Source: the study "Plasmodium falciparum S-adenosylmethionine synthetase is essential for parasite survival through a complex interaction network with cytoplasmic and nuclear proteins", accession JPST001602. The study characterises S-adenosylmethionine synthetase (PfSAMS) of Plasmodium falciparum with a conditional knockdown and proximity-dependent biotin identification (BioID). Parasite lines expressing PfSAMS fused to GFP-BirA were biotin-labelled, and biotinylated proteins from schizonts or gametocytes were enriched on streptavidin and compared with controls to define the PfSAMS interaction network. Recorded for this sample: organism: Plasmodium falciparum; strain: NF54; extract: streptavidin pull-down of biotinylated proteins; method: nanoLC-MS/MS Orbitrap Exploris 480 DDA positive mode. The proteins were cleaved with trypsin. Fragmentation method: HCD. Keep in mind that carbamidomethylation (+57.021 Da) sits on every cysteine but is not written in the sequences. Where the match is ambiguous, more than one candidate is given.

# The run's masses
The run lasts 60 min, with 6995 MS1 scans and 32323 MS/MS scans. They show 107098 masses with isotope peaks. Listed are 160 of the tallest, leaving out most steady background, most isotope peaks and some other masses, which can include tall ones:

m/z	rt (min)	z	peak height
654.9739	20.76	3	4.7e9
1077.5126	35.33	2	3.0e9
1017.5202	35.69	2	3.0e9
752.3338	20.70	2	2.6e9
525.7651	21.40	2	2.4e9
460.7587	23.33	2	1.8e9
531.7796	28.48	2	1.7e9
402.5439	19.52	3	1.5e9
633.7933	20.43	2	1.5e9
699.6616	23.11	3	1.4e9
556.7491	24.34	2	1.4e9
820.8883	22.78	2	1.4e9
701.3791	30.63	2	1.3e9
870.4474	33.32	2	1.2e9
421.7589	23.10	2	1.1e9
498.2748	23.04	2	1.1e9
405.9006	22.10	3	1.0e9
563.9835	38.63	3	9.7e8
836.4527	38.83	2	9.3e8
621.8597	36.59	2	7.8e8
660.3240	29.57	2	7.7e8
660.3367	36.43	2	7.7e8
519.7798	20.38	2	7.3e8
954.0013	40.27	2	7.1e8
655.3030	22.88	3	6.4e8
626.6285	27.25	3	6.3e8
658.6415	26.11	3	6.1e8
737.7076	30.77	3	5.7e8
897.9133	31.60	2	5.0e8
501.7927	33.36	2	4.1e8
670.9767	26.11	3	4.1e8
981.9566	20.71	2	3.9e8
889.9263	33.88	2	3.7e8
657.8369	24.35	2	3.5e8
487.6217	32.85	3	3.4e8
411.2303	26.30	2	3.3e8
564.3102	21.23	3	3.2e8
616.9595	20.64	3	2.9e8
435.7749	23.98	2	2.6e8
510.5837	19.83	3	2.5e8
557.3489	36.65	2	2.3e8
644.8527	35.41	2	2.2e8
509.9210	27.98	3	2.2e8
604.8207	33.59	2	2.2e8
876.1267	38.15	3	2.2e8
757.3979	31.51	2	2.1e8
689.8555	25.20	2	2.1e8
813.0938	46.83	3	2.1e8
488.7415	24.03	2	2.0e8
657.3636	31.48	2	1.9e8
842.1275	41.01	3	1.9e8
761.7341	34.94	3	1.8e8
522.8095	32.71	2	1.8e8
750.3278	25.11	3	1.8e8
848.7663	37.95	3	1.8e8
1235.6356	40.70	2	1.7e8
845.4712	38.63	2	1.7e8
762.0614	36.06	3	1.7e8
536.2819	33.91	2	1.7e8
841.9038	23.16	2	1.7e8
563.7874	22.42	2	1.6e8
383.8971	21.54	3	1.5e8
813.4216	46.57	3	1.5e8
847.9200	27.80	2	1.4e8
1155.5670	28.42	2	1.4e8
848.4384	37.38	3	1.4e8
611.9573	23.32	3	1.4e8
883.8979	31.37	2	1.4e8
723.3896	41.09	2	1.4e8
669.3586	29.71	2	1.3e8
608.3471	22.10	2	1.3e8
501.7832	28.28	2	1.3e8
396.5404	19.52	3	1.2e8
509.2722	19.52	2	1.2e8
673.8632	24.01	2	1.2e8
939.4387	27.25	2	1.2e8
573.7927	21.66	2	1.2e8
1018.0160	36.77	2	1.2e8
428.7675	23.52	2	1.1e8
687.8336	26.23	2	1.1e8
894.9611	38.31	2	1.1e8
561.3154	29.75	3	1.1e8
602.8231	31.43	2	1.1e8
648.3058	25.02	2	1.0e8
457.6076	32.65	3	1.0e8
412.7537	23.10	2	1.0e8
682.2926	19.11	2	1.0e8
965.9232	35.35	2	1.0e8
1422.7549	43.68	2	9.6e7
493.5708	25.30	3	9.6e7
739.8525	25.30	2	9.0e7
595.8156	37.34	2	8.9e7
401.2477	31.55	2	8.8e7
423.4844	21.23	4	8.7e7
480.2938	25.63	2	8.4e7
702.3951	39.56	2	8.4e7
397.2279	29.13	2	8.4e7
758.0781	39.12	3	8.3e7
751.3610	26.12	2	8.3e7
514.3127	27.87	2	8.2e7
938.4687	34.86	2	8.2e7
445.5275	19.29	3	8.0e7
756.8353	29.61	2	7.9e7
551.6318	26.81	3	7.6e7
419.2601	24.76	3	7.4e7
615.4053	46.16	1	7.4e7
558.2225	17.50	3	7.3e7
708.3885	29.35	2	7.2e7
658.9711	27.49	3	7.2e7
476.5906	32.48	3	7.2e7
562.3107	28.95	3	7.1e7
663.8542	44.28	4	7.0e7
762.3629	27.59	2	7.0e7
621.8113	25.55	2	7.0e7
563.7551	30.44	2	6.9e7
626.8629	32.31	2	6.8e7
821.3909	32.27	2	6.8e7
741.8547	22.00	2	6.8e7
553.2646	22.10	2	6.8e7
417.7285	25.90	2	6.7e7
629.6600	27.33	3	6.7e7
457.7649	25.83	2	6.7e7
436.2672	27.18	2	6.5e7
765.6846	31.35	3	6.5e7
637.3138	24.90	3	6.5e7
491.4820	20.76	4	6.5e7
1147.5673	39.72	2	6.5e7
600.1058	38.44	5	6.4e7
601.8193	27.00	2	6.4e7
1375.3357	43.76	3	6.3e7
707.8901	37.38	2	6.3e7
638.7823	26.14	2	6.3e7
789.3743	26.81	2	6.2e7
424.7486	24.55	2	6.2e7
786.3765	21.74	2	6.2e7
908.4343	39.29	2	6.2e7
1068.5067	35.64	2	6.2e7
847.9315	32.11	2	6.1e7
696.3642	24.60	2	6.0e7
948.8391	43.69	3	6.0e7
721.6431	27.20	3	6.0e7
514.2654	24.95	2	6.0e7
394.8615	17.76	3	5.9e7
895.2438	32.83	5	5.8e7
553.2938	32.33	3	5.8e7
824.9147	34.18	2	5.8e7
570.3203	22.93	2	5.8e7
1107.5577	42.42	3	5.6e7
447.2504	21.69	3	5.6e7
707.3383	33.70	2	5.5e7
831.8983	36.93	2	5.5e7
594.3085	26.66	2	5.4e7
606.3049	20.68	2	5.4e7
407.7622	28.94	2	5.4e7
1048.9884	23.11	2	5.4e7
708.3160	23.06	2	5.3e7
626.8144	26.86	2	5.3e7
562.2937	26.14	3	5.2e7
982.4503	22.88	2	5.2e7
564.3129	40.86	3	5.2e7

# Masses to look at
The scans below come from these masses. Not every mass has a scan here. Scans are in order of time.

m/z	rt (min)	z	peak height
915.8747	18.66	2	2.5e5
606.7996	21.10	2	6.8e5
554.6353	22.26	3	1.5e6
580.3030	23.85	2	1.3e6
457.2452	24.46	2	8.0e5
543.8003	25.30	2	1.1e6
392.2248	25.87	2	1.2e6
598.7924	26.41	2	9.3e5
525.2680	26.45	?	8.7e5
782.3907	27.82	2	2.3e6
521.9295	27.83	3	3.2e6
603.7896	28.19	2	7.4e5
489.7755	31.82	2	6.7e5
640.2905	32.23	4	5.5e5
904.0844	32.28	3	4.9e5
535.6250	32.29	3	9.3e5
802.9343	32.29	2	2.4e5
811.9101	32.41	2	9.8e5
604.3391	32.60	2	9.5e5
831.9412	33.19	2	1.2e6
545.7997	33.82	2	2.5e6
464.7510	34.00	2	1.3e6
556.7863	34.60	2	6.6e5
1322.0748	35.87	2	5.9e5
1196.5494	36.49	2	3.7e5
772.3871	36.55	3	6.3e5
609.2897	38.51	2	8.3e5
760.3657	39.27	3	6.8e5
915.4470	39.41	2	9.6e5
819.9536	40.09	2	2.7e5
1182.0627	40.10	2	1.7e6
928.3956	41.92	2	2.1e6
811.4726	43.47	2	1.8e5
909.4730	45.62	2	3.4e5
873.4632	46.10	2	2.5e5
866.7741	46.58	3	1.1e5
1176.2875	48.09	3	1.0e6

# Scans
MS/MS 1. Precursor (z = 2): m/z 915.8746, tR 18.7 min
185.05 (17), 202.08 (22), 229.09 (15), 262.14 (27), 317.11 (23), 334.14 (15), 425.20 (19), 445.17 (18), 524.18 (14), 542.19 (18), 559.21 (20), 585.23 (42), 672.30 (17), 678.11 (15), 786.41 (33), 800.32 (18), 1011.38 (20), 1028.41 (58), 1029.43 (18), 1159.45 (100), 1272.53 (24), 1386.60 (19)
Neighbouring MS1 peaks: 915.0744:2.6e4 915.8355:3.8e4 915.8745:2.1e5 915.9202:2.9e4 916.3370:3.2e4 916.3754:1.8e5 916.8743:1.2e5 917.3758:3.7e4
Ions assigned: 185.05 (b2-17), 202.08 (b2), 229.09 (internal NN), 262.14 (y2), 317.11 (b3), 425.20 (y3), 445.17 (b4), 542.19 (b5-17), 559.21 (b5), 585.23 (y4), 672.30 (b6), 800.32 (y6), 1011.38 (y8-17), 1028.41 (y8), 1159.45 (y9), 1272.53 (y10), 1386.60 (y11)
Potential peptides:
1) NSDQNIMNNNTCYDK (high)

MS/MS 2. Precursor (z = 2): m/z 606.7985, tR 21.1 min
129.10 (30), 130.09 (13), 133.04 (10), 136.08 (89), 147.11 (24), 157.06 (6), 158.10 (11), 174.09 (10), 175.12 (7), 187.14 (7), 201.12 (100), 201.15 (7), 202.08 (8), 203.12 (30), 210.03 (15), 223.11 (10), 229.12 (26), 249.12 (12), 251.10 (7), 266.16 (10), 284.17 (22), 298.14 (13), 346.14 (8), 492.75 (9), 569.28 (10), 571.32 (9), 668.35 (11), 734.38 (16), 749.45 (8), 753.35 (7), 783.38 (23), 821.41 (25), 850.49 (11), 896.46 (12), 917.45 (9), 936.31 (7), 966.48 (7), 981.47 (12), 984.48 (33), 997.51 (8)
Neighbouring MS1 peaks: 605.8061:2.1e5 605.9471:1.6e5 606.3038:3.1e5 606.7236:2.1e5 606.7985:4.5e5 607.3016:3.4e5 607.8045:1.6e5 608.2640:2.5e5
Ions assigned: 129.10 (y1-18), 130.09 (y1-17), 136.08 (imm Y), 147.11 (y1), 201.12 (a2), 223.11 (internal YS-28), 229.12 (b2), 251.10 (internal YS), 266.16 (y2-18), 284.17 (y2), 492.75 (y8^2), 571.32 (y5), 734.38 (y6), 821.41 (y7), 966.48 (y8-18), 984.48 (y8)
Potential peptides:
1) DIYSYSSIHK (high)

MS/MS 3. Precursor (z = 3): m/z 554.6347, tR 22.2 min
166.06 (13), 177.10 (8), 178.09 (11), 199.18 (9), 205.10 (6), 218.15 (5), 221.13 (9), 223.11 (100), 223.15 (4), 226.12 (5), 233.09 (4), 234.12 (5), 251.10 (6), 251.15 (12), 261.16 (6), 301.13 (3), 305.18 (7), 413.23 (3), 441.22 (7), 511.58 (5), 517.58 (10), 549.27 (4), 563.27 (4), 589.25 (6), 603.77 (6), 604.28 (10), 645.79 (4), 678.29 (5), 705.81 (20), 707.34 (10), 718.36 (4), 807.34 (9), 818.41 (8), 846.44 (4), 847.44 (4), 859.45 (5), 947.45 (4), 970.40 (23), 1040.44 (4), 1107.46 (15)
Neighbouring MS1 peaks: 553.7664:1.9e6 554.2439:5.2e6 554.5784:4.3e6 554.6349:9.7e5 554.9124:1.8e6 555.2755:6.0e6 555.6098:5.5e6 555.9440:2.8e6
Ions assigned: 199.18 (a2), 718.36 (y12^2), 859.45 (y7)
Potential peptides:
1) IILNEGYNNEINKK (low)
Probably mixed in: SYGFVHYEDEESAK, charge 3, m/z 554.24; its peaks: 218.15 (y2), 251.10 (b2), 305.18 (y3), 563.27 (y5), 678.29 (y6), 807.34 (y7), 970.40 (y8), 1107.46 (y9)

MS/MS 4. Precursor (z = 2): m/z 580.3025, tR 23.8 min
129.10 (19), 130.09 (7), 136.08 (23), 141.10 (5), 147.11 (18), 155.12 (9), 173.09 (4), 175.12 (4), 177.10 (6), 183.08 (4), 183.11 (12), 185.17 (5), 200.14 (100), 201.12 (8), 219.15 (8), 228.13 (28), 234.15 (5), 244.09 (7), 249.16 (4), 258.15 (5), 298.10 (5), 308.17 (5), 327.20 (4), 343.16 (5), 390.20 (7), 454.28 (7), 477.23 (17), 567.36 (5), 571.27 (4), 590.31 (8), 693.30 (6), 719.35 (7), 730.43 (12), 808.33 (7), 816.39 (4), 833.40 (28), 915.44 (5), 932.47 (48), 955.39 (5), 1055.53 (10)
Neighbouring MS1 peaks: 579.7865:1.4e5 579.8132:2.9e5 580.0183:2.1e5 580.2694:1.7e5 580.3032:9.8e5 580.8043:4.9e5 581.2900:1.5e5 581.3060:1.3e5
Ions assigned: 129.10 (y1-18), 130.09 (y1-17), 147.11 (y1), 183.11 (internal LS-18), 200.14 (a2), 201.12 (internal LS), 228.13 (b2), 244.09 (internal NE), 258.15 (y2-18), 327.20 (b3), 343.16 (internal VNE), 390.20 (y3), 477.23 (y4), 590.31 (y5), 719.35 (y6), 833.40 (y7), 915.44 (y8-17), 932.47 (y8)
Potential peptides:
1) NIVNELSNEK (high)

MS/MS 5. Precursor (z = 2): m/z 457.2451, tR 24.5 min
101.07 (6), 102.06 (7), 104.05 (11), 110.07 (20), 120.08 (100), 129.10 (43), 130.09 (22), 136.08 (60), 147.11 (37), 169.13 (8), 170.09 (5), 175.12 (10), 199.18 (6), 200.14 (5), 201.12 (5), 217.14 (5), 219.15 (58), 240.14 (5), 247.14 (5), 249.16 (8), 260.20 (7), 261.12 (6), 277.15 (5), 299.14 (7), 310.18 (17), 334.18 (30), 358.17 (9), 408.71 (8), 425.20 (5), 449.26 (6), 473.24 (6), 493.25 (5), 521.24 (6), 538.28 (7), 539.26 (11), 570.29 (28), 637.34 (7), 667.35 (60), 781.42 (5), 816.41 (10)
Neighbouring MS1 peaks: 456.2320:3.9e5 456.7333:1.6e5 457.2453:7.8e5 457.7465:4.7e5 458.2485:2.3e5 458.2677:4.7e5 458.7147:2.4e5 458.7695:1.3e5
Ions assigned: 120.08 (imm F), 129.10 (y1-18), 130.09 (y1-17), 136.08 (imm Y), 147.11 (y1), 219.15 (a2), 247.14 (b2), 261.12 (internal PY), 310.18 (y2), 334.18 (y5^2), 473.24 (y3), 521.24 (internal PPYY), 570.29 (y4), 667.35 (y5)
Potential peptides:
1) FVPPYYK (high)

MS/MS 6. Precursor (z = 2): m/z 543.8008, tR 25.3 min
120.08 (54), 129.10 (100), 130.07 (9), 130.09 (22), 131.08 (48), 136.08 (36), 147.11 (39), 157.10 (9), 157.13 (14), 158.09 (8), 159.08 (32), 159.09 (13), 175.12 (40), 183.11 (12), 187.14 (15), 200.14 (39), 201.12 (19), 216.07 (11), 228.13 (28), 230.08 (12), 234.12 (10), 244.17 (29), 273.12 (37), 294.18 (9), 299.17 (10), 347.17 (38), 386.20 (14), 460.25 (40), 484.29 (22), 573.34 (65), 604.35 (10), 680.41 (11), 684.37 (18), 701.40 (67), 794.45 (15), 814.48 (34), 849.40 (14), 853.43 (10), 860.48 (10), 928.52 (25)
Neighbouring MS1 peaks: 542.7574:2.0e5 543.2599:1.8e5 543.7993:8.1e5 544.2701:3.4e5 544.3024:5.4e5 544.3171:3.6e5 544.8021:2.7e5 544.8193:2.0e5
Ions assigned: 131.08 (a2), 158.09 (y1-17), 159.08 (b2), 175.12 (y1), 200.14 (internal NL-28), 228.13 (internal NL), 273.12 (b3), 299.17 (internal ANL), 347.17 (y3), 386.20 (b4), 460.25 (y4), 573.34 (y5), 684.37 (y6-17), 701.40 (y6), 814.48 (y7), 928.52 (y8)
Potential peptides:
1) SANLQLIGDR (high)

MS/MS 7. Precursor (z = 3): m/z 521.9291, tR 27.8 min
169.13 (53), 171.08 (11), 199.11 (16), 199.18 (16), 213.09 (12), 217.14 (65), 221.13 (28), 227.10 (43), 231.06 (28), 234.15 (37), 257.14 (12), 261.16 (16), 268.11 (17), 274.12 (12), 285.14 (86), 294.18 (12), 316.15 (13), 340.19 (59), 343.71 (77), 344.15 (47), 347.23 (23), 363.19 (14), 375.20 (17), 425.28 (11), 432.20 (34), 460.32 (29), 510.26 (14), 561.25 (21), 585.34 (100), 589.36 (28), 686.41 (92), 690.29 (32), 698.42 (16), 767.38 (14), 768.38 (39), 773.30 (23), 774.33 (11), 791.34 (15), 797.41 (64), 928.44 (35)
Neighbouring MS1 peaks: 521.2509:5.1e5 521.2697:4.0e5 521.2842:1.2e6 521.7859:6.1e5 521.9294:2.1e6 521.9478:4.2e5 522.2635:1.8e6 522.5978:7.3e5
Ions assigned: 234.15 (y2), 257.14 (a2), 285.14 (b2), 340.19 (internal PEL), 343.71 (y6^2), 347.23 (y3), 432.20 (b3), 460.32 (y4), 561.25 (b4), 589.36 (y5), 686.41 (y6), 690.29 (b5), 791.34 (b6)
Potential peptides:
1) FHFEETSPELISK (high)

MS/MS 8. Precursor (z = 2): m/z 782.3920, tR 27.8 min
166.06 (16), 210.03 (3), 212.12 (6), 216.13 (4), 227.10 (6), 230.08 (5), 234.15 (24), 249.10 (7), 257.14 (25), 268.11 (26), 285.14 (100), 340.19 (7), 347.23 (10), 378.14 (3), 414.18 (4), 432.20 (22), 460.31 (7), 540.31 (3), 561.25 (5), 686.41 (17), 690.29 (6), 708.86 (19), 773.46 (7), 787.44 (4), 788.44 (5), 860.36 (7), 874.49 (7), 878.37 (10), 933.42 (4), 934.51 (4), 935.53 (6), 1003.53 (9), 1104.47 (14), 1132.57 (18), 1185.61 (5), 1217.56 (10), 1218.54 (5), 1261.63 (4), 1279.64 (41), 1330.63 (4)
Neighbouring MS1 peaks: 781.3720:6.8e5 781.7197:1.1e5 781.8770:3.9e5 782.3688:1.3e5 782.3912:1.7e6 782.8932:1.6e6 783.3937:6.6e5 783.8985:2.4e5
The same neutral mass as scan 7, at another charge and at about the same time. The peaks in common include that scan's b2, b3, b4, b5, y2, y3, y4 and y6.
Ions assigned: 216.13 (y2-18), 227.10 (internal PE), 234.15 (y2), 257.14 (a2), 285.14 (b2), 340.19 (internal PEL), 347.23 (y3), 432.20 (b3), 460.31 (y4), 540.31 (internal PELIS), 561.25 (b4), 686.41 (y6), 690.29 (b5), 708.86 (y12^2), 860.36 (b7-18), 874.49 (y8), 878.37 (b7), 1003.53 (y9), 1104.47 (b9), 1132.57 (y10), 1217.56 (b10), 1261.63 (y11-18), 1279.64 (y11), 1330.63 (b11)
Potential peptides:
1) FHFEETSPELISK (high)

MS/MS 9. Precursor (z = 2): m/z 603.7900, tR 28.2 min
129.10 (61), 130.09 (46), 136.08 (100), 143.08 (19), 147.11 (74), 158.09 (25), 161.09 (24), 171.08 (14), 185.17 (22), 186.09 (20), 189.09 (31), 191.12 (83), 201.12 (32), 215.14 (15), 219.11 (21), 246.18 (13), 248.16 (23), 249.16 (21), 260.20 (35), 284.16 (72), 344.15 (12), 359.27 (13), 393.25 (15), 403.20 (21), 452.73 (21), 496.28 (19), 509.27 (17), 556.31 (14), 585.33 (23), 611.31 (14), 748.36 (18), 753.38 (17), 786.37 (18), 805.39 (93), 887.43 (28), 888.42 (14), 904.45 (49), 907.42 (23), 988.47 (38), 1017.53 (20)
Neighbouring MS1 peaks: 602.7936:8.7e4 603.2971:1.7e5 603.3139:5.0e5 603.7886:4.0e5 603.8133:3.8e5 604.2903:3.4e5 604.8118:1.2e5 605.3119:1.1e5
Ions assigned: 129.10 (y1-18), 130.09 (y1-17), 136.08 (imm Y), 147.11 (y1), 191.12 (a2), 219.11 (b2), 246.18 (y2), 393.25 (y3), 403.20 (b4-18), 556.31 (y4), 786.37 (y6), 988.47 (y8)
Potential peptides:
1) AFTTDDYFVK (high)
Probably mixed in: STLVGHDTFTK, charge 2, m/z 603.31; its peaks: 189.09 (b2), 248.16 (y2), 496.28 (y4), 611.31 (y5), 748.36 (y6), 805.39 (y7), 904.45 (y8), 1017.53 (y9)

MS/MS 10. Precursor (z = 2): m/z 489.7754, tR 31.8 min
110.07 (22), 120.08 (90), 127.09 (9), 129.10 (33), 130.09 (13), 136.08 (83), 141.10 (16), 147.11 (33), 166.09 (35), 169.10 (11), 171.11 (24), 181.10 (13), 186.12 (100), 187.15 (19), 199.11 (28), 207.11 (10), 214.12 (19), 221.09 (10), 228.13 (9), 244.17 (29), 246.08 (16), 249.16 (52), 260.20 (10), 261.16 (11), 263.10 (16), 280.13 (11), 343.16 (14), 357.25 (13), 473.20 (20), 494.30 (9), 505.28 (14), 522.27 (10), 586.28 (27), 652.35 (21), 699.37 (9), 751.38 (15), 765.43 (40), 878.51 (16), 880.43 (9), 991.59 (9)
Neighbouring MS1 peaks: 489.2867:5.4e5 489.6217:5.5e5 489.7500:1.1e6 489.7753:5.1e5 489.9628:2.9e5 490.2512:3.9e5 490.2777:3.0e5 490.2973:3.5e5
Ions assigned: 120.08 (imm F), 129.10 (y1-18), 130.09 (y1-17), 147.11 (y1), 186.12 (a2), 214.12 (b2), 244.17 (y2), 505.28 (y4), 522.27 (internal LFFN), 652.35 (y5), 765.43 (y6)
Potential peptides:
1) NVLFFNPK (high)

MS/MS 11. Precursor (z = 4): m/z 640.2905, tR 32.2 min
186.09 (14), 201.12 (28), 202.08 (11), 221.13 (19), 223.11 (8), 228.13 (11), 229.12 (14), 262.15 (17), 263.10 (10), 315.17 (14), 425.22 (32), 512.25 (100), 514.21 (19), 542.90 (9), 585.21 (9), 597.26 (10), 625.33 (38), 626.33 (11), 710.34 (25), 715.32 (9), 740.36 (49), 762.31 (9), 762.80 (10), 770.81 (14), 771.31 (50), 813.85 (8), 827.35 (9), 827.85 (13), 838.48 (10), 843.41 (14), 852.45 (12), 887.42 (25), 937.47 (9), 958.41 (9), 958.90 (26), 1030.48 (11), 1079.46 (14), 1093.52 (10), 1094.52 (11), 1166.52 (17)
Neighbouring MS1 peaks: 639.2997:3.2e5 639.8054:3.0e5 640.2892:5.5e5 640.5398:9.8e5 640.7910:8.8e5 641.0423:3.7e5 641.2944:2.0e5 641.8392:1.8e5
Ions assigned: 201.12 (internal IS), 229.12 (internal DI), 262.15 (y2), 263.10 (internal FD), 425.22 (y3), 512.25 (y4), 585.21 (b5-18), 625.33 (y5), 740.36 (y6), 770.81 (b13-18^2), 771.31 (b13-17^2), 827.35 (b14-18^2), 827.85 (b14-17^2), 887.42 (y7), 958.41 (b16-18^2), 958.90 (b16-17^2)
Potential peptides:
1) QNMNDMDKLEHSDIFDISYSR (fairly high)

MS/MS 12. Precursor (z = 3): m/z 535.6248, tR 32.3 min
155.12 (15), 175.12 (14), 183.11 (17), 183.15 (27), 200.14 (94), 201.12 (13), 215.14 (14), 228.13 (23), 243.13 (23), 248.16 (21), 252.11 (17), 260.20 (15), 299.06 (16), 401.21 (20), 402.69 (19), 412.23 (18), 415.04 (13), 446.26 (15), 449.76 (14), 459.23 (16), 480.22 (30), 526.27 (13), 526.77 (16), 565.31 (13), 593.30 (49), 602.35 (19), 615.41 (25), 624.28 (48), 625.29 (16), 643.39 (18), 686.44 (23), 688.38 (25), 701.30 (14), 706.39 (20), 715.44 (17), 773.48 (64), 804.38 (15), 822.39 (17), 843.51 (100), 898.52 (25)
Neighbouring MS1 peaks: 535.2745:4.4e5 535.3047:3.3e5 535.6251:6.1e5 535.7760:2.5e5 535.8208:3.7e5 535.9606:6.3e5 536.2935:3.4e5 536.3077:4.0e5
Ions assigned: 260.20 (y2), 615.41 (y5), 686.44 (y6), 701.30 (b6-18), 773.48 (y7)
Potential peptides:
1) EKCEATLSALEIIK (fairly high)
Probably mixed in: HNIDLLPIYIHGAK, charge 3, m/z 535.31; its peaks: 252.11 (b2), 412.23 (y4), 480.22 (b4), 593.30 (b5), 688.38 (y6), 706.39 (b6), 898.52 (y8)

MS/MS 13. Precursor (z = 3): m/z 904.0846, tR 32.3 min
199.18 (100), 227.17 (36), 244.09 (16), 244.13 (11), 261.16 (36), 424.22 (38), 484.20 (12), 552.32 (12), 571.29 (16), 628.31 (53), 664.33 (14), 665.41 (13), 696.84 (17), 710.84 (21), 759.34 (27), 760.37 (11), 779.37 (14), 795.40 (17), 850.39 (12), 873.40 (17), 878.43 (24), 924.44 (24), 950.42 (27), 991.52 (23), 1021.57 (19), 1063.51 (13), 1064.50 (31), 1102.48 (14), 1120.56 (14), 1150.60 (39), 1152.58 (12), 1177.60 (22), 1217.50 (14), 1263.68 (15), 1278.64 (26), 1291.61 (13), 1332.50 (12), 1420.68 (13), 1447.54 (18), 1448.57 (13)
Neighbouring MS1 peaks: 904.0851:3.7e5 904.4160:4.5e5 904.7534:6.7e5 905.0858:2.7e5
Ions assigned: 199.18 (a2), 227.17 (b2), 244.09 (internal NE), 244.13 (y2-17), 261.16 (y2), 424.22 (y3), 571.29 (y4), 628.31 (y5), 665.41 (b6), 759.34 (y6), 873.40 (y7), 1021.57 (b9), 1102.48 (y9), 1150.60 (b10), 1217.50 (y10), 1263.68 (b11), 1332.50 (y11), 1447.54 (y12)
Potential peptides:
1) IISTLHLNEELDDDDNNMGFYNK (high)

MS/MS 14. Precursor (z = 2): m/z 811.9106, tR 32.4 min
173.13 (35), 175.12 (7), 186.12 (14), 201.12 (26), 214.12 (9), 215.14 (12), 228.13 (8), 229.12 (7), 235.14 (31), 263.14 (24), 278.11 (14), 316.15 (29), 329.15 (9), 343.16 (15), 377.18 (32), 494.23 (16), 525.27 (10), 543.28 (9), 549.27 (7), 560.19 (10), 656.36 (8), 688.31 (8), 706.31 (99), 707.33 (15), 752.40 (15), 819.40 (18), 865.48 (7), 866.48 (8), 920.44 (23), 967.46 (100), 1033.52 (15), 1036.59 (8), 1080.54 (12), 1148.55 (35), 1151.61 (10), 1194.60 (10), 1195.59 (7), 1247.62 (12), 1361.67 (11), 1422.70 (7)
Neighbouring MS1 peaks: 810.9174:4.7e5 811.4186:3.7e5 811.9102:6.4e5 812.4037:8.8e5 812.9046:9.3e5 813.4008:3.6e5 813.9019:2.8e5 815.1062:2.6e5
Ions assigned: 173.13 (a2), 201.12 (b2), 316.15 (b3), 343.16 (internal DLN), 525.27 (b5-18), 543.28 (b5), 549.27 (y4), 656.36 (b6), 707.33 (y6), 967.46 (y8), 1080.54 (y9), 1422.70 (y12)
Potential peptides:
1) TVDLNIPYSACELK (high)

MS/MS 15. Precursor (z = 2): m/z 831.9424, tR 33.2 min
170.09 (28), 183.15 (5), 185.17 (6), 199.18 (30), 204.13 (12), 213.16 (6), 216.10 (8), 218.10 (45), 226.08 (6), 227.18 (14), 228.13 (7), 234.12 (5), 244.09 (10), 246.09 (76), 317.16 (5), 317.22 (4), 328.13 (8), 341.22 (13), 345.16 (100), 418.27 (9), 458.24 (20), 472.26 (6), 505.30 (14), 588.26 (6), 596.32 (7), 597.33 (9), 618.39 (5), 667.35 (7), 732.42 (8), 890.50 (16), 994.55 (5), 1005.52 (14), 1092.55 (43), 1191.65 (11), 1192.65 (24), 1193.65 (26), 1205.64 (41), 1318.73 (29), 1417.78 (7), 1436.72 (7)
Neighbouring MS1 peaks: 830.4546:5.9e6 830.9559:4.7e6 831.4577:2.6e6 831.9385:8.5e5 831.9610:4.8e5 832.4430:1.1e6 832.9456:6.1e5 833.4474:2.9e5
Ions assigned: 185.17 (internal VI-28), 199.18 (internal IL-28), 204.13 (y2), 213.16 (internal VI), 216.10 (internal TN), 218.10 (a2), 227.18 (internal IL), 228.13 (internal NL), 246.09 (b2), 317.16 (a3), 317.22 (y3), 328.13 (b3-17), 345.16 (b3), 418.27 (y4), 458.24 (b4), 505.30 (y5), 618.39 (y6), 732.42 (y7), 890.50 (y9), 1005.52 (y10), 1092.55 (y11), 1205.64 (y12), 1318.73 (y13), 1417.78 (y14)
Potential peptides:
1) NMVILSDGTNLSTLGK (high)

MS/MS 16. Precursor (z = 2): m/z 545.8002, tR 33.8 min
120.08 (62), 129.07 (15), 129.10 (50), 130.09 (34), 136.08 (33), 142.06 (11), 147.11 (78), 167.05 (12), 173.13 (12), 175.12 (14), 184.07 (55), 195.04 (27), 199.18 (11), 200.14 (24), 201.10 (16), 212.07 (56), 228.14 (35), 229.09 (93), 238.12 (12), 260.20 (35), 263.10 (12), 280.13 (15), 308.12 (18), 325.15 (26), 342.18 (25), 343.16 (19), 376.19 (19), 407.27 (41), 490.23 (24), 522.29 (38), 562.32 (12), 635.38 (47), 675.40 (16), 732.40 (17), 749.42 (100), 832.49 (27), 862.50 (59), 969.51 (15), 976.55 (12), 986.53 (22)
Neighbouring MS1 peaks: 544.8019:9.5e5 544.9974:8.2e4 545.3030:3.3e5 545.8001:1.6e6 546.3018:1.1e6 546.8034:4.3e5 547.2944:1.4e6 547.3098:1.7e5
Ions assigned: 120.08 (imm F), 129.10 (y1-18), 130.09 (y1-17), 147.11 (y1), 200.14 (internal NL-28), 201.10 (a2), 212.07 (b2-17), 228.14 (internal NL), 229.09 (b2), 260.20 (y2), 263.10 (internal DF), 325.15 (b3-17), 342.18 (b3), 343.16 (internal NLD), 376.19 (internal LDF), 407.27 (y3), 522.29 (y4), 635.38 (y5), 749.42 (y6), 862.50 (y7), 976.55 (y8)
Potential peptides:
1) NNLNLDFLK (high)

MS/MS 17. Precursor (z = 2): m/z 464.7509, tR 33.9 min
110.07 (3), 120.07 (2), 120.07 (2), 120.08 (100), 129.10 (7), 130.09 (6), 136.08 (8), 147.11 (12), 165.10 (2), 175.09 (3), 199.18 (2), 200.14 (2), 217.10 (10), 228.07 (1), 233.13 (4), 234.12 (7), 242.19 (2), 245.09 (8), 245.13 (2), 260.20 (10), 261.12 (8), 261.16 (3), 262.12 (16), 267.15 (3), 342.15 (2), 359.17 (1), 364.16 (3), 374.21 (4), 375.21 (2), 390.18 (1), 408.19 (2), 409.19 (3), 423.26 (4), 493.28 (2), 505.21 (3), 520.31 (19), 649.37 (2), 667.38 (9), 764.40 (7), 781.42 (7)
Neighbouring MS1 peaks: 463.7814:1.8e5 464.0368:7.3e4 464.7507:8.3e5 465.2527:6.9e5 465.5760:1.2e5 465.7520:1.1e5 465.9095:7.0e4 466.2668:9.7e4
Ions assigned: 120.08 (imm F), 129.10 (y1-18), 130.09 (y1-17), 136.08 (imm Y), 147.11 (y1), 233.13 (internal PY-28), 234.12 (a2), 242.19 (y2-18), 245.09 (b2-17), 245.13 (internal FP), 260.20 (y2), 261.12 (internal PY), 262.12 (b2), 359.17 (internal NFP), 374.21 (internal PYL), 408.19 (internal FPY), 409.19 (b3), 423.26 (y3), 520.31 (y4), 667.38 (y5), 764.40 (y6-17), 781.42 (y6)
Potential peptides:
1) FNFPYLK (high)

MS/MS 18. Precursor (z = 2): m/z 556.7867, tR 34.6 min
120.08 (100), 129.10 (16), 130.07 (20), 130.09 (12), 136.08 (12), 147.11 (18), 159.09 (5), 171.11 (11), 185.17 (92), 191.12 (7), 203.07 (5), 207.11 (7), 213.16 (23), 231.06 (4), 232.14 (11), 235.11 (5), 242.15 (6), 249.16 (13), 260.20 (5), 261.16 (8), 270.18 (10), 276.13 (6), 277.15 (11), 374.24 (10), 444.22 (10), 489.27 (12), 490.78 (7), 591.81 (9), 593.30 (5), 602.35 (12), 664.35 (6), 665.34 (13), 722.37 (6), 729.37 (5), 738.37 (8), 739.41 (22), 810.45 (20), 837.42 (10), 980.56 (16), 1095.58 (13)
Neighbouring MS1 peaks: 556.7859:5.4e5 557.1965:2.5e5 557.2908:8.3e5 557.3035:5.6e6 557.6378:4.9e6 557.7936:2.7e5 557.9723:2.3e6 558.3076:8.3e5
Ions assigned: 120.08 (imm F), 129.10 (y1-18), 130.09 (y1-17), 147.11 (y1), 203.07 (a2), 231.06 (b2), 261.16 (y2), 374.24 (y3)
Potential peptides:
1) DDTFLFLNK (low)

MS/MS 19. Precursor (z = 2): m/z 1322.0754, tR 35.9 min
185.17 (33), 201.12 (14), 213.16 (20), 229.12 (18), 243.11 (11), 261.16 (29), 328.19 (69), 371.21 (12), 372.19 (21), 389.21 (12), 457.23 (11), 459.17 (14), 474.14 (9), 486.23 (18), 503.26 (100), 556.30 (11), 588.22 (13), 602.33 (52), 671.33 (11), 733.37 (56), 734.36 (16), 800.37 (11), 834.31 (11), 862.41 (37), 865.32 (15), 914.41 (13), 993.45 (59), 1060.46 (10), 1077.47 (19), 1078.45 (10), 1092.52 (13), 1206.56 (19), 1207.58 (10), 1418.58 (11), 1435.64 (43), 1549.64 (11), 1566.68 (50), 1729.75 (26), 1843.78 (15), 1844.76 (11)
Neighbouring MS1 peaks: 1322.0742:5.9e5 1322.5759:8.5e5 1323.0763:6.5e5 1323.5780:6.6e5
Ions assigned: 185.17 (a2), 201.12 (internal ID-28), 213.16 (b2), 229.12 (internal ID), 243.11 (internal NQ), 261.16 (y2), 328.19 (b3), 371.21 (y3-18), 372.19 (y3-17), 389.21 (y3), 457.23 (internal IDLD), 459.17 (internal DLDD), 486.23 (y4-17), 503.26 (y4), 556.30 (b5), 602.33 (y5), 671.33 (b6), 733.37 (y6), 800.37 (b7), 862.41 (y7), 914.41 (b8), 993.45 (y8), 1060.46 (b9-17), 1077.47 (b9), 1092.52 (y9), 1206.56 (y10), 1435.64 (y12), 1549.64 (y13-17), 1566.68 (y13), 1729.75 (y14), 1843.78 (y15)
Potential peptides:
1) VIDLDDENYMNDNVMEMVNQNK (high)

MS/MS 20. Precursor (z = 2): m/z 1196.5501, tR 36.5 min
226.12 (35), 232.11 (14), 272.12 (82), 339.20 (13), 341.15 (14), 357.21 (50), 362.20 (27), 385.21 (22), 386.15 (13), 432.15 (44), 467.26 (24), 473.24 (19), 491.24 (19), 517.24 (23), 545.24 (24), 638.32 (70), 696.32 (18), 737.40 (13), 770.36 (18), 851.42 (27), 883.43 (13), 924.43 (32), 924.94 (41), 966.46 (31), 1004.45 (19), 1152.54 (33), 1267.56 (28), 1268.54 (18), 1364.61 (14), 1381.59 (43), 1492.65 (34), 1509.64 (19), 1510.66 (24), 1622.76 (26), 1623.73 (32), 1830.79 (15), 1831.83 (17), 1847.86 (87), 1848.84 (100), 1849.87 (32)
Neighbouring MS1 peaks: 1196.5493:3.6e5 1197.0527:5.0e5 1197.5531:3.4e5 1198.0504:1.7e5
Ions assigned: 226.12 (internal PQ), 272.12 (b3), 339.20 (internal PQL), 357.21 (a4), 362.20 (y3), 385.21 (b4), 386.15 (internal CPQ), 467.26 (internal PQLQ), 473.24 (y4-18), 491.24 (y4), 517.24 (a5), 545.24 (b5), 638.32 (y5), 737.40 (y6), 770.36 (b7), 851.42 (y7), 883.43 (b8), 924.43 (y15^2), 924.94 (y15^2 M+1), 966.46 (y8), 1004.45 (y16^2), 1152.54 (y9), 1267.56 (y10), 1381.59 (y11), 1492.65 (y12-17), 1509.64 (y12), 1622.76 (y13), 1847.86 (y15)
Potential peptides:
1) VGDICPQLQNDWDNVFENTK (high)

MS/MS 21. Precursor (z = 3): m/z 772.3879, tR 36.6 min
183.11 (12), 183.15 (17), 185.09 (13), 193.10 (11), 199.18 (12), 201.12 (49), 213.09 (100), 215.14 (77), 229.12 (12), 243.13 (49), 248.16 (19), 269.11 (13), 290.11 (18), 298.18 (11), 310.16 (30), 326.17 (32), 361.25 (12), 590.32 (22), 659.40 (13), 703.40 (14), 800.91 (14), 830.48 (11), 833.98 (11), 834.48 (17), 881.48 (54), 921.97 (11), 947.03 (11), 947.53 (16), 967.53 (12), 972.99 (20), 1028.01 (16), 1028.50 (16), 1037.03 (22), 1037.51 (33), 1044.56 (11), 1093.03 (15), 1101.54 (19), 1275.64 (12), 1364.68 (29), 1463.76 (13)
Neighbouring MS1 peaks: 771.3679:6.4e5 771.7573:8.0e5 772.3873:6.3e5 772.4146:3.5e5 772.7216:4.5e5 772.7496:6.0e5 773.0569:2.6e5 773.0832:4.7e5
Ions assigned: 215.14 (a2), 243.13 (b2), 248.16 (y2), 361.25 (y3), 590.32 (y5), 703.40 (y6), 800.91 (y11^2), 921.97 (y13^2), 1028.01 (y15-18^2), 1028.50 (y15-17^2), 1037.03 (y15^2), 1093.03 (y16-17^2), 1101.54 (y16^2), 1364.68 (y9), 1463.76 (y10)
Potential peptides:
1) IEETLEHVCFK(+226.08)INDLTK (fairly high)

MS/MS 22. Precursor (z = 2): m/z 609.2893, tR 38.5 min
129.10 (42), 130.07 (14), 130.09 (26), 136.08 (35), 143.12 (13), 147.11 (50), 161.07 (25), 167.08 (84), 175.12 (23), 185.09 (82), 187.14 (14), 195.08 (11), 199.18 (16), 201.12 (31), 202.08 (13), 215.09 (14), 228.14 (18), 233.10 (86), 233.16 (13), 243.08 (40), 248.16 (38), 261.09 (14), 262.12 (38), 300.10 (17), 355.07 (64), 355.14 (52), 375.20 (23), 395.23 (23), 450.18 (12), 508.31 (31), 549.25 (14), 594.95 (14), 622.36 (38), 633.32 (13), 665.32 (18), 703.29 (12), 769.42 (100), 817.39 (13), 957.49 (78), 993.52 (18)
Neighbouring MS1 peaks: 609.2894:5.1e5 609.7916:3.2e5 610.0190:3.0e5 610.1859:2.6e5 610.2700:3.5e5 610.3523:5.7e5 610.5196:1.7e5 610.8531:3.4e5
Ions assigned: 129.10 (y1-18), 130.09 (y1-17), 147.11 (y1), 228.14 (internal NL), 233.10 (a2), 243.08 (b2-18), 248.16 (y2), 261.09 (b2), 262.12 (internal FN), 300.10 (b3-18), 375.20 (internal FNL), 395.23 (y3), 450.18 (internal GMFN), 508.31 (y4), 622.36 (y5), 769.42 (y6), 957.49 (y8)
Potential peptides:
1) EMGMFNLFTK (high)

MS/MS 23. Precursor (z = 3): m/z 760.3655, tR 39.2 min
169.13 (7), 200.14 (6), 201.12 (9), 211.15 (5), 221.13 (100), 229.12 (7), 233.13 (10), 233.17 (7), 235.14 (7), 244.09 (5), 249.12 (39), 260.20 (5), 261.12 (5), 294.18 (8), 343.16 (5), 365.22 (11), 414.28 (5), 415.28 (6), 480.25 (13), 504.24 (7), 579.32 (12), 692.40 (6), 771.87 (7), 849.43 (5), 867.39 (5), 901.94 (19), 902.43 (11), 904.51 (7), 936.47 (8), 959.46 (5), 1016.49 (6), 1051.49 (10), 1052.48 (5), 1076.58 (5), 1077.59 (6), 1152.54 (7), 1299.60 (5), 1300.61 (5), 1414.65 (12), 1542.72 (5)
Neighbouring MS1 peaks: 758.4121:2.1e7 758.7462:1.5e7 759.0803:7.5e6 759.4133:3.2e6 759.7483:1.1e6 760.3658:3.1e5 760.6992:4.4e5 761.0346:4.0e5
Ions assigned: 201.12 (internal ID-28), 221.13 (a2), 229.12 (internal ID), 233.13 (internal PY-28), 249.12 (b2), 261.12 (internal PY), 294.18 (y2), 365.22 (y3), 480.25 (y4), 504.24 (internal DPYK), 579.32 (y5), 692.40 (y6), 771.87 (y13^2), 901.94 (y15^2), 936.47 (y8), 959.46 (y16^2), 1051.49 (y9), 1152.54 (y10), 1299.60 (y11), 1300.61 (y11 M+1), 1414.65 (y12), 1542.72 (y13)
Potential peptides:
1) TFIDPYKDFTDDEIVDAFK (high)

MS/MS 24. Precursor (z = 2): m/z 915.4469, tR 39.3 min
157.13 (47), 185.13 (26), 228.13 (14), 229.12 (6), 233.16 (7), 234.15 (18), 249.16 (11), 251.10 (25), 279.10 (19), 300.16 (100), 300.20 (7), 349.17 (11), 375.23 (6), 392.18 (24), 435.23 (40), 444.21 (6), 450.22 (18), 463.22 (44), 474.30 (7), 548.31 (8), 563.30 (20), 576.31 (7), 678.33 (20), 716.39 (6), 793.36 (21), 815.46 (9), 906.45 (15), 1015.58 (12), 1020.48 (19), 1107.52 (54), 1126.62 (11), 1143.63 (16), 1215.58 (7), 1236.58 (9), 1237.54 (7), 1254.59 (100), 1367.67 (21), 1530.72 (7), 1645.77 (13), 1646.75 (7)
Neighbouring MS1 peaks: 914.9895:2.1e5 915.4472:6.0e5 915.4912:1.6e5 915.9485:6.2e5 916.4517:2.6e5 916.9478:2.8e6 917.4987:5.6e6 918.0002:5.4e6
Ions assigned: 157.13 (a2), 185.13 (b2), 229.12 (internal ID), 234.15 (y2), 251.10 (internal DY-28), 279.10 (internal DY), 300.16 (b3), 349.17 (y3), 392.18 (internal IDY), 435.23 (a4), 450.22 (y4), 463.22 (b4), 548.31 (a5), 563.30 (y5), 576.31 (b5), 678.33 (y6), 793.36 (y7), 906.45 (y8), 1020.48 (y9), 1107.52 (y10), 1236.58 (y11-18), 1254.59 (y11), 1367.67 (y12), 1530.72 (y13), 1645.77 (y14)
Potential peptides:
1) AIDYIFSNLDDLTDSK (high)
Probably mixed in: LNTDEIQTVVNQVIDK, charge 2, m/z 914.99; its peaks: 228.13 (b2), 375.23 (y3), 444.21 (b4), 474.30 (y4), 716.39 (y6), 815.46 (y7), 1015.58 (y9)

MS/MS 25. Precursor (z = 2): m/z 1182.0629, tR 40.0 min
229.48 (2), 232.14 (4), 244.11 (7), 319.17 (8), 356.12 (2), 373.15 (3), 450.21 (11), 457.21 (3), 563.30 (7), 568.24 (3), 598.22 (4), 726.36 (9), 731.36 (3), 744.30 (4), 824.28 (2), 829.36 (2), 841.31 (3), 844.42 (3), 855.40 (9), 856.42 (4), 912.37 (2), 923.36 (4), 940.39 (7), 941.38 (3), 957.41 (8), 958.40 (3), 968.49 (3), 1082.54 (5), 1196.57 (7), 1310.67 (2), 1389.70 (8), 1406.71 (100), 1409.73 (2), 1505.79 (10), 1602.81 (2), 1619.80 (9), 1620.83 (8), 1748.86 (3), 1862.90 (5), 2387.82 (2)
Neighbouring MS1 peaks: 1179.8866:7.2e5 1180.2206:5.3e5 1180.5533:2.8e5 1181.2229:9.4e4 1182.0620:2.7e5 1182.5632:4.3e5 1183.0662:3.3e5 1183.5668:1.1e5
Ions assigned: 232.14 (y2), 244.11 (b2), 319.17 (y3), 373.15 (b3), 450.21 (y4), 457.21 (internal NENV), 563.30 (y5), 598.22 (b5-17), 726.36 (y6), 744.30 (b6), 841.31 (b7-17), 855.40 (y7), 940.39 (b8-17), 957.41 (b8), 968.49 (y8), 1082.54 (y9), 1196.57 (y10), 1389.70 (y12-17), 1406.71 (y12), 1505.79 (y13), 1602.81 (y14-17), 1619.80 (y14), 1748.86 (y15), 1862.90 (y16)
Potential peptides:
1) GWEQNENVPLNNIEYIMSGR (high)

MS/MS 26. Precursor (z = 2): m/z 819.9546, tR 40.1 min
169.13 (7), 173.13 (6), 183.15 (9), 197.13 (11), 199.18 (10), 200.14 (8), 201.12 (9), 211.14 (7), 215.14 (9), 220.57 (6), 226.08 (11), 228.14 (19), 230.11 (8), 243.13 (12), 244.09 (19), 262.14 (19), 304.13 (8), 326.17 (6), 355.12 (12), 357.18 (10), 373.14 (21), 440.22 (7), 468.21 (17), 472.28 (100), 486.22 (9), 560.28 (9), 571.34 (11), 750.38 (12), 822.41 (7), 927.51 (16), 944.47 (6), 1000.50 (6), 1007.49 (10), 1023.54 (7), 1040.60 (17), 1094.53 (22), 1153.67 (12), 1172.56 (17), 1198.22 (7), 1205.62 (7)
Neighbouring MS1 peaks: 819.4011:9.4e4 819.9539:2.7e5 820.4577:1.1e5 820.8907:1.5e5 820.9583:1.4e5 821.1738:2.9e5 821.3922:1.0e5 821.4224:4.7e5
Ions assigned: 169.13 (internal VP-28), 183.15 (internal PI-28), 197.13 (internal VP), 200.14 (internal LN-28), 211.14 (internal PI), 215.14 (internal EL-28), 226.08 (b2-18), 228.14 (internal LN), 243.13 (internal EL), 244.09 (b2), 262.14 (y2), 326.17 (internal PID), 355.12 (b3-18), 357.18 (internal NEL), 373.14 (b3), 468.21 (b4-18), 472.28 (y4), 486.22 (b4), 571.34 (y5), 927.51 (y8), 1040.60 (y9), 1153.67 (y10)
Potential peptides:
1) ENELLLNELVPIDK (high)

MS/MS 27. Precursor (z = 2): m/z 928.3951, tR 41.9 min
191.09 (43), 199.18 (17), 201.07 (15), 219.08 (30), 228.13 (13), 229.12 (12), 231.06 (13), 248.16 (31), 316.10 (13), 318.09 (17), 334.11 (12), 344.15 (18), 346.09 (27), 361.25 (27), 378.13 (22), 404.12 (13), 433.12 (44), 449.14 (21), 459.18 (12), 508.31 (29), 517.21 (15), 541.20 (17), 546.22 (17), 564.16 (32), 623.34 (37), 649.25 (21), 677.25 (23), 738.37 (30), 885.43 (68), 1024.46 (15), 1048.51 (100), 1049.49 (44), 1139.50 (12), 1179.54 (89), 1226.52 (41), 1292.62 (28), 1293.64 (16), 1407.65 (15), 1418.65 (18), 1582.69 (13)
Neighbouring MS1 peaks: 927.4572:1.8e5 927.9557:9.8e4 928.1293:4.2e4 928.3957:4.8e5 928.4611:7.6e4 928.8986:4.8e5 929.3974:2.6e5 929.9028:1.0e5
Ions assigned: 191.09 (a2), 201.07 (b2-18), 219.08 (b2), 229.12 (internal DL), 231.06 (internal DD), 248.16 (y2), 316.10 (b3-18), 318.09 (internal SDD), 334.11 (b3), 344.15 (internal DDL), 346.09 (internal DDD), 361.25 (y3), 378.13 (internal FDD), 433.12 (internal SDDD), 449.14 (b4), 459.18 (internal DDDL), 508.31 (y4), 541.20 (internal YFDD), 564.16 (b5), 623.34 (y5), 738.37 (y6), 885.43 (y7), 1048.51 (y8), 1179.54 (y9), 1292.62 (y10), 1407.65 (y11)
Potential peptides:
1) MSDDDLMYFDDFLTK (high)

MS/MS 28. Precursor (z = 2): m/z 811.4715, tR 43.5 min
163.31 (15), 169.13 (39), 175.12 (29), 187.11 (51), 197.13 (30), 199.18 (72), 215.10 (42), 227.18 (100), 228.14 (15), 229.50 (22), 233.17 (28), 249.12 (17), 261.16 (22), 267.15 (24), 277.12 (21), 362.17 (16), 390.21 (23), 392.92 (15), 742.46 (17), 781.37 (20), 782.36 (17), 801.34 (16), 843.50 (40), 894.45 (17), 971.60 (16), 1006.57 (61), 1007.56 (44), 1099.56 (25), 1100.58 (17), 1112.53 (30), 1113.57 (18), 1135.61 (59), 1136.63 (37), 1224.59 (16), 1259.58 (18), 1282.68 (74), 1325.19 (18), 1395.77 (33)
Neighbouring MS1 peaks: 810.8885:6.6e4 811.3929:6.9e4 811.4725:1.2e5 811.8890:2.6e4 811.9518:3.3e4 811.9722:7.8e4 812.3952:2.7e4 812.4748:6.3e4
Ions assigned: 175.12 (y1), 199.18 (a2), 227.18 (b2), 228.14 (internal NL), 233.17 (internal IF-28), 249.12 (internal FE-28), 261.16 (internal IF), 277.12 (internal FE), 742.46 (y6), 843.50 (y7), 1006.57 (y8), 1135.61 (y9), 1282.68 (y10), 1395.77 (y11)
Potential peptides:
1) LLIFEYTNNLIIR (high)

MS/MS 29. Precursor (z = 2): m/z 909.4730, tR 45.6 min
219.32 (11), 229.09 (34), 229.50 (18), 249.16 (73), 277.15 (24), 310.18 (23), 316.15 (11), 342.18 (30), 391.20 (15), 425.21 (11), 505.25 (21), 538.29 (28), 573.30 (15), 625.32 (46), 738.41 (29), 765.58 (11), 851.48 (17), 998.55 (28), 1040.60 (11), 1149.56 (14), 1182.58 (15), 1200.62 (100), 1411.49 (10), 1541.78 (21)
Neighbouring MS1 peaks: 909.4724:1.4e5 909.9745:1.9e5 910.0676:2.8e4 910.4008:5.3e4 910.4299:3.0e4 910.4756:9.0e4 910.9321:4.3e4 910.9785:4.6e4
Ions assigned: 229.09 (internal NN), 249.16 (a2), 277.15 (b2), 310.18 (y2), 342.18 (internal LNN), 391.20 (b3), 425.21 (y3), 505.25 (b4), 538.29 (y4), 625.32 (y5), 738.41 (y6), 851.48 (y7), 998.55 (y8), 1200.62 (y10), 1541.78 (y13)
Potential peptides:
1) YLNNISDFLLSLDYK (high)

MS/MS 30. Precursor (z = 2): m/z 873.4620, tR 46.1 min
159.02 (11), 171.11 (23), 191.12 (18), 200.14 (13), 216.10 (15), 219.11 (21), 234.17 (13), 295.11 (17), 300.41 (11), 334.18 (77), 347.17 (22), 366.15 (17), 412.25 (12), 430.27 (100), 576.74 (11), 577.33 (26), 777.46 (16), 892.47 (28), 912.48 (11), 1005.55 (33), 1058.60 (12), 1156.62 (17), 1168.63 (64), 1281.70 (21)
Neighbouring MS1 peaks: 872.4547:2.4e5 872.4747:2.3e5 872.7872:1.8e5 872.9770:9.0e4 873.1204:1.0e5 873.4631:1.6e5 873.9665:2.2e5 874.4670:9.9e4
Ions assigned: 171.11 (b2), 295.11 (internal YM), 334.18 (b3), 366.15 (internal AYM), 412.25 (y4-18), 430.27 (y4), 577.33 (y5), 777.46 (y7), 892.47 (y8), 1005.55 (y9), 1168.63 (y10), 1281.70 (y11)
Potential peptides:
1) VAYMIYLDSLFPSVK (high)

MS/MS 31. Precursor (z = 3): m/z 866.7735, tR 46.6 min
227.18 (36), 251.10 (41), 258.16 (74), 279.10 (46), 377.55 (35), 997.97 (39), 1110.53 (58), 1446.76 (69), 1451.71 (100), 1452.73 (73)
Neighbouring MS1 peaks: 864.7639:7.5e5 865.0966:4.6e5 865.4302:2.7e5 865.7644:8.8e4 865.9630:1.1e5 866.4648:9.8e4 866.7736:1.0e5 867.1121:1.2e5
Ions assigned: 251.10 (a2), 279.10 (b2), 1110.53 (y9), 1451.71 (y12)
Potential peptides:
1) DYIQATATAVLPMLNYELSDEIK (low)

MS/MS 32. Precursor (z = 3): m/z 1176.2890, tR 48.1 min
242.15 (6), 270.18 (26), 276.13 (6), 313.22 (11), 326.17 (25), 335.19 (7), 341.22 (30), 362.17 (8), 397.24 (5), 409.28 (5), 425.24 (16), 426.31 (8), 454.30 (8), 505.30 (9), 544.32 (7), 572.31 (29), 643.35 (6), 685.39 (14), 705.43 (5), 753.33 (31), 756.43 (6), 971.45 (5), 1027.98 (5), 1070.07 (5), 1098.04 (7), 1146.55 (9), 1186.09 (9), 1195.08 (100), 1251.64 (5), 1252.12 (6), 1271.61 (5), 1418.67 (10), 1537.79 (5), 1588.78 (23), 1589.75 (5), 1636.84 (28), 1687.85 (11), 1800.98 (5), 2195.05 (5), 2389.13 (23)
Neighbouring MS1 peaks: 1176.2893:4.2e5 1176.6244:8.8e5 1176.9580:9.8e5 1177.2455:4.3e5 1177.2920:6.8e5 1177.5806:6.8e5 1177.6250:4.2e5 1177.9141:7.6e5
Ions assigned: 270.18 (b3), 326.17 (internal PID), 335.19 (y3), 341.22 (internal GVIA), 362.17 (internal DVF), 425.24 (internal PIDV), 426.31 (a5), 454.30 (b5), 505.30 (y5), 572.31 (internal PIDVF), 685.39 (internal PIDVFI), 705.43 (y7), 1098.04 (y21^2), 1146.55 (y22^2), 1186.09 (y23-18^2), 1195.08 (y23^2), 1251.64 (y24^2), 1636.84 (y15), 2195.05 (y21), 2389.13 (y23)
Potential peptides:
1) LGVIAPIDVFIPPGPTGMDPSHTSFFQSLGISTK (fairly high)
Probably mixed in: FQSSAVM(+15.99)ALQEASEAYLVGLFEDTNLCAIHAK, charge 3, m/z 1177.25; its peaks: 276.13 (b2), 1271.61 (y11), 1418.67 (y12), 1588.78 (y14), 1687.85 (y15)

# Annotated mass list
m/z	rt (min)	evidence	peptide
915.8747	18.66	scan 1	NSDQNIMNNNTCYDK
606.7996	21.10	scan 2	DIYSYSSIHK
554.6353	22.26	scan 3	IILNEGYNNEINKK (uncertain)
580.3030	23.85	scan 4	NIVNELSNEK
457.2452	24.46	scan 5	FVPPYYK
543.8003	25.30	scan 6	SANLQLIGDR
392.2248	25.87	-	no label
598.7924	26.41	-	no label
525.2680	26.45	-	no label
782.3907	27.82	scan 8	FHFEETSPELISK
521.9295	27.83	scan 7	FHFEETSPELISK
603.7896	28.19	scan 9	AFTTDDYFVK
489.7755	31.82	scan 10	NVLFFNPK
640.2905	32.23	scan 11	QNMNDMDKLEHSDIFDISYSR
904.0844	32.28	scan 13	IISTLHLNEELDDDDNNMGFYNK
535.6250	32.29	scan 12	EKCEATLSALEIIK
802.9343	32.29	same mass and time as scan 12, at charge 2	EKCEATLSALEIIK
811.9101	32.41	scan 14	TVDLNIPYSACELK
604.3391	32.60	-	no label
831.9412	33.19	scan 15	NMVILSDGTNLSTLGK
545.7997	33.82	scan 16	NNLNLDFLK
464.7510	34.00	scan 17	FNFPYLK
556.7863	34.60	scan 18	DDTFLFLNK (uncertain)
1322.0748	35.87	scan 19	VIDLDDENYMNDNVMEMVNQNK
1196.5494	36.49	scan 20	VGDICPQLQNDWDNVFENTK
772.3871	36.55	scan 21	IEETLEHVCFK(+226.08)INDLTK
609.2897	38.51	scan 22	EMGMFNLFTK
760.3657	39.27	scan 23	TFIDPYKDFTDDEIVDAFK
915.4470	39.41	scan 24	AIDYIFSNLDDLTDSK
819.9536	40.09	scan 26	ENELLLNELVPIDK
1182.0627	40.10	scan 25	GWEQNENVPLNNIEYIMSGR
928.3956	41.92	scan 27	MSDDDLMYFDDFLTK
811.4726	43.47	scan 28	LLIFEYTNNLIIR
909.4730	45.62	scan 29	YLNNISDFLLSLDYK
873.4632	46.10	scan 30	VAYMIYLDSLFPSVK
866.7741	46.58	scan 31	DYIQATATAVLPMLNYELSDEIK (uncertain)
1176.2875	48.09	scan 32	LGVIAPIDVFIPPGPTGMDPSHTSFFQSLGISTK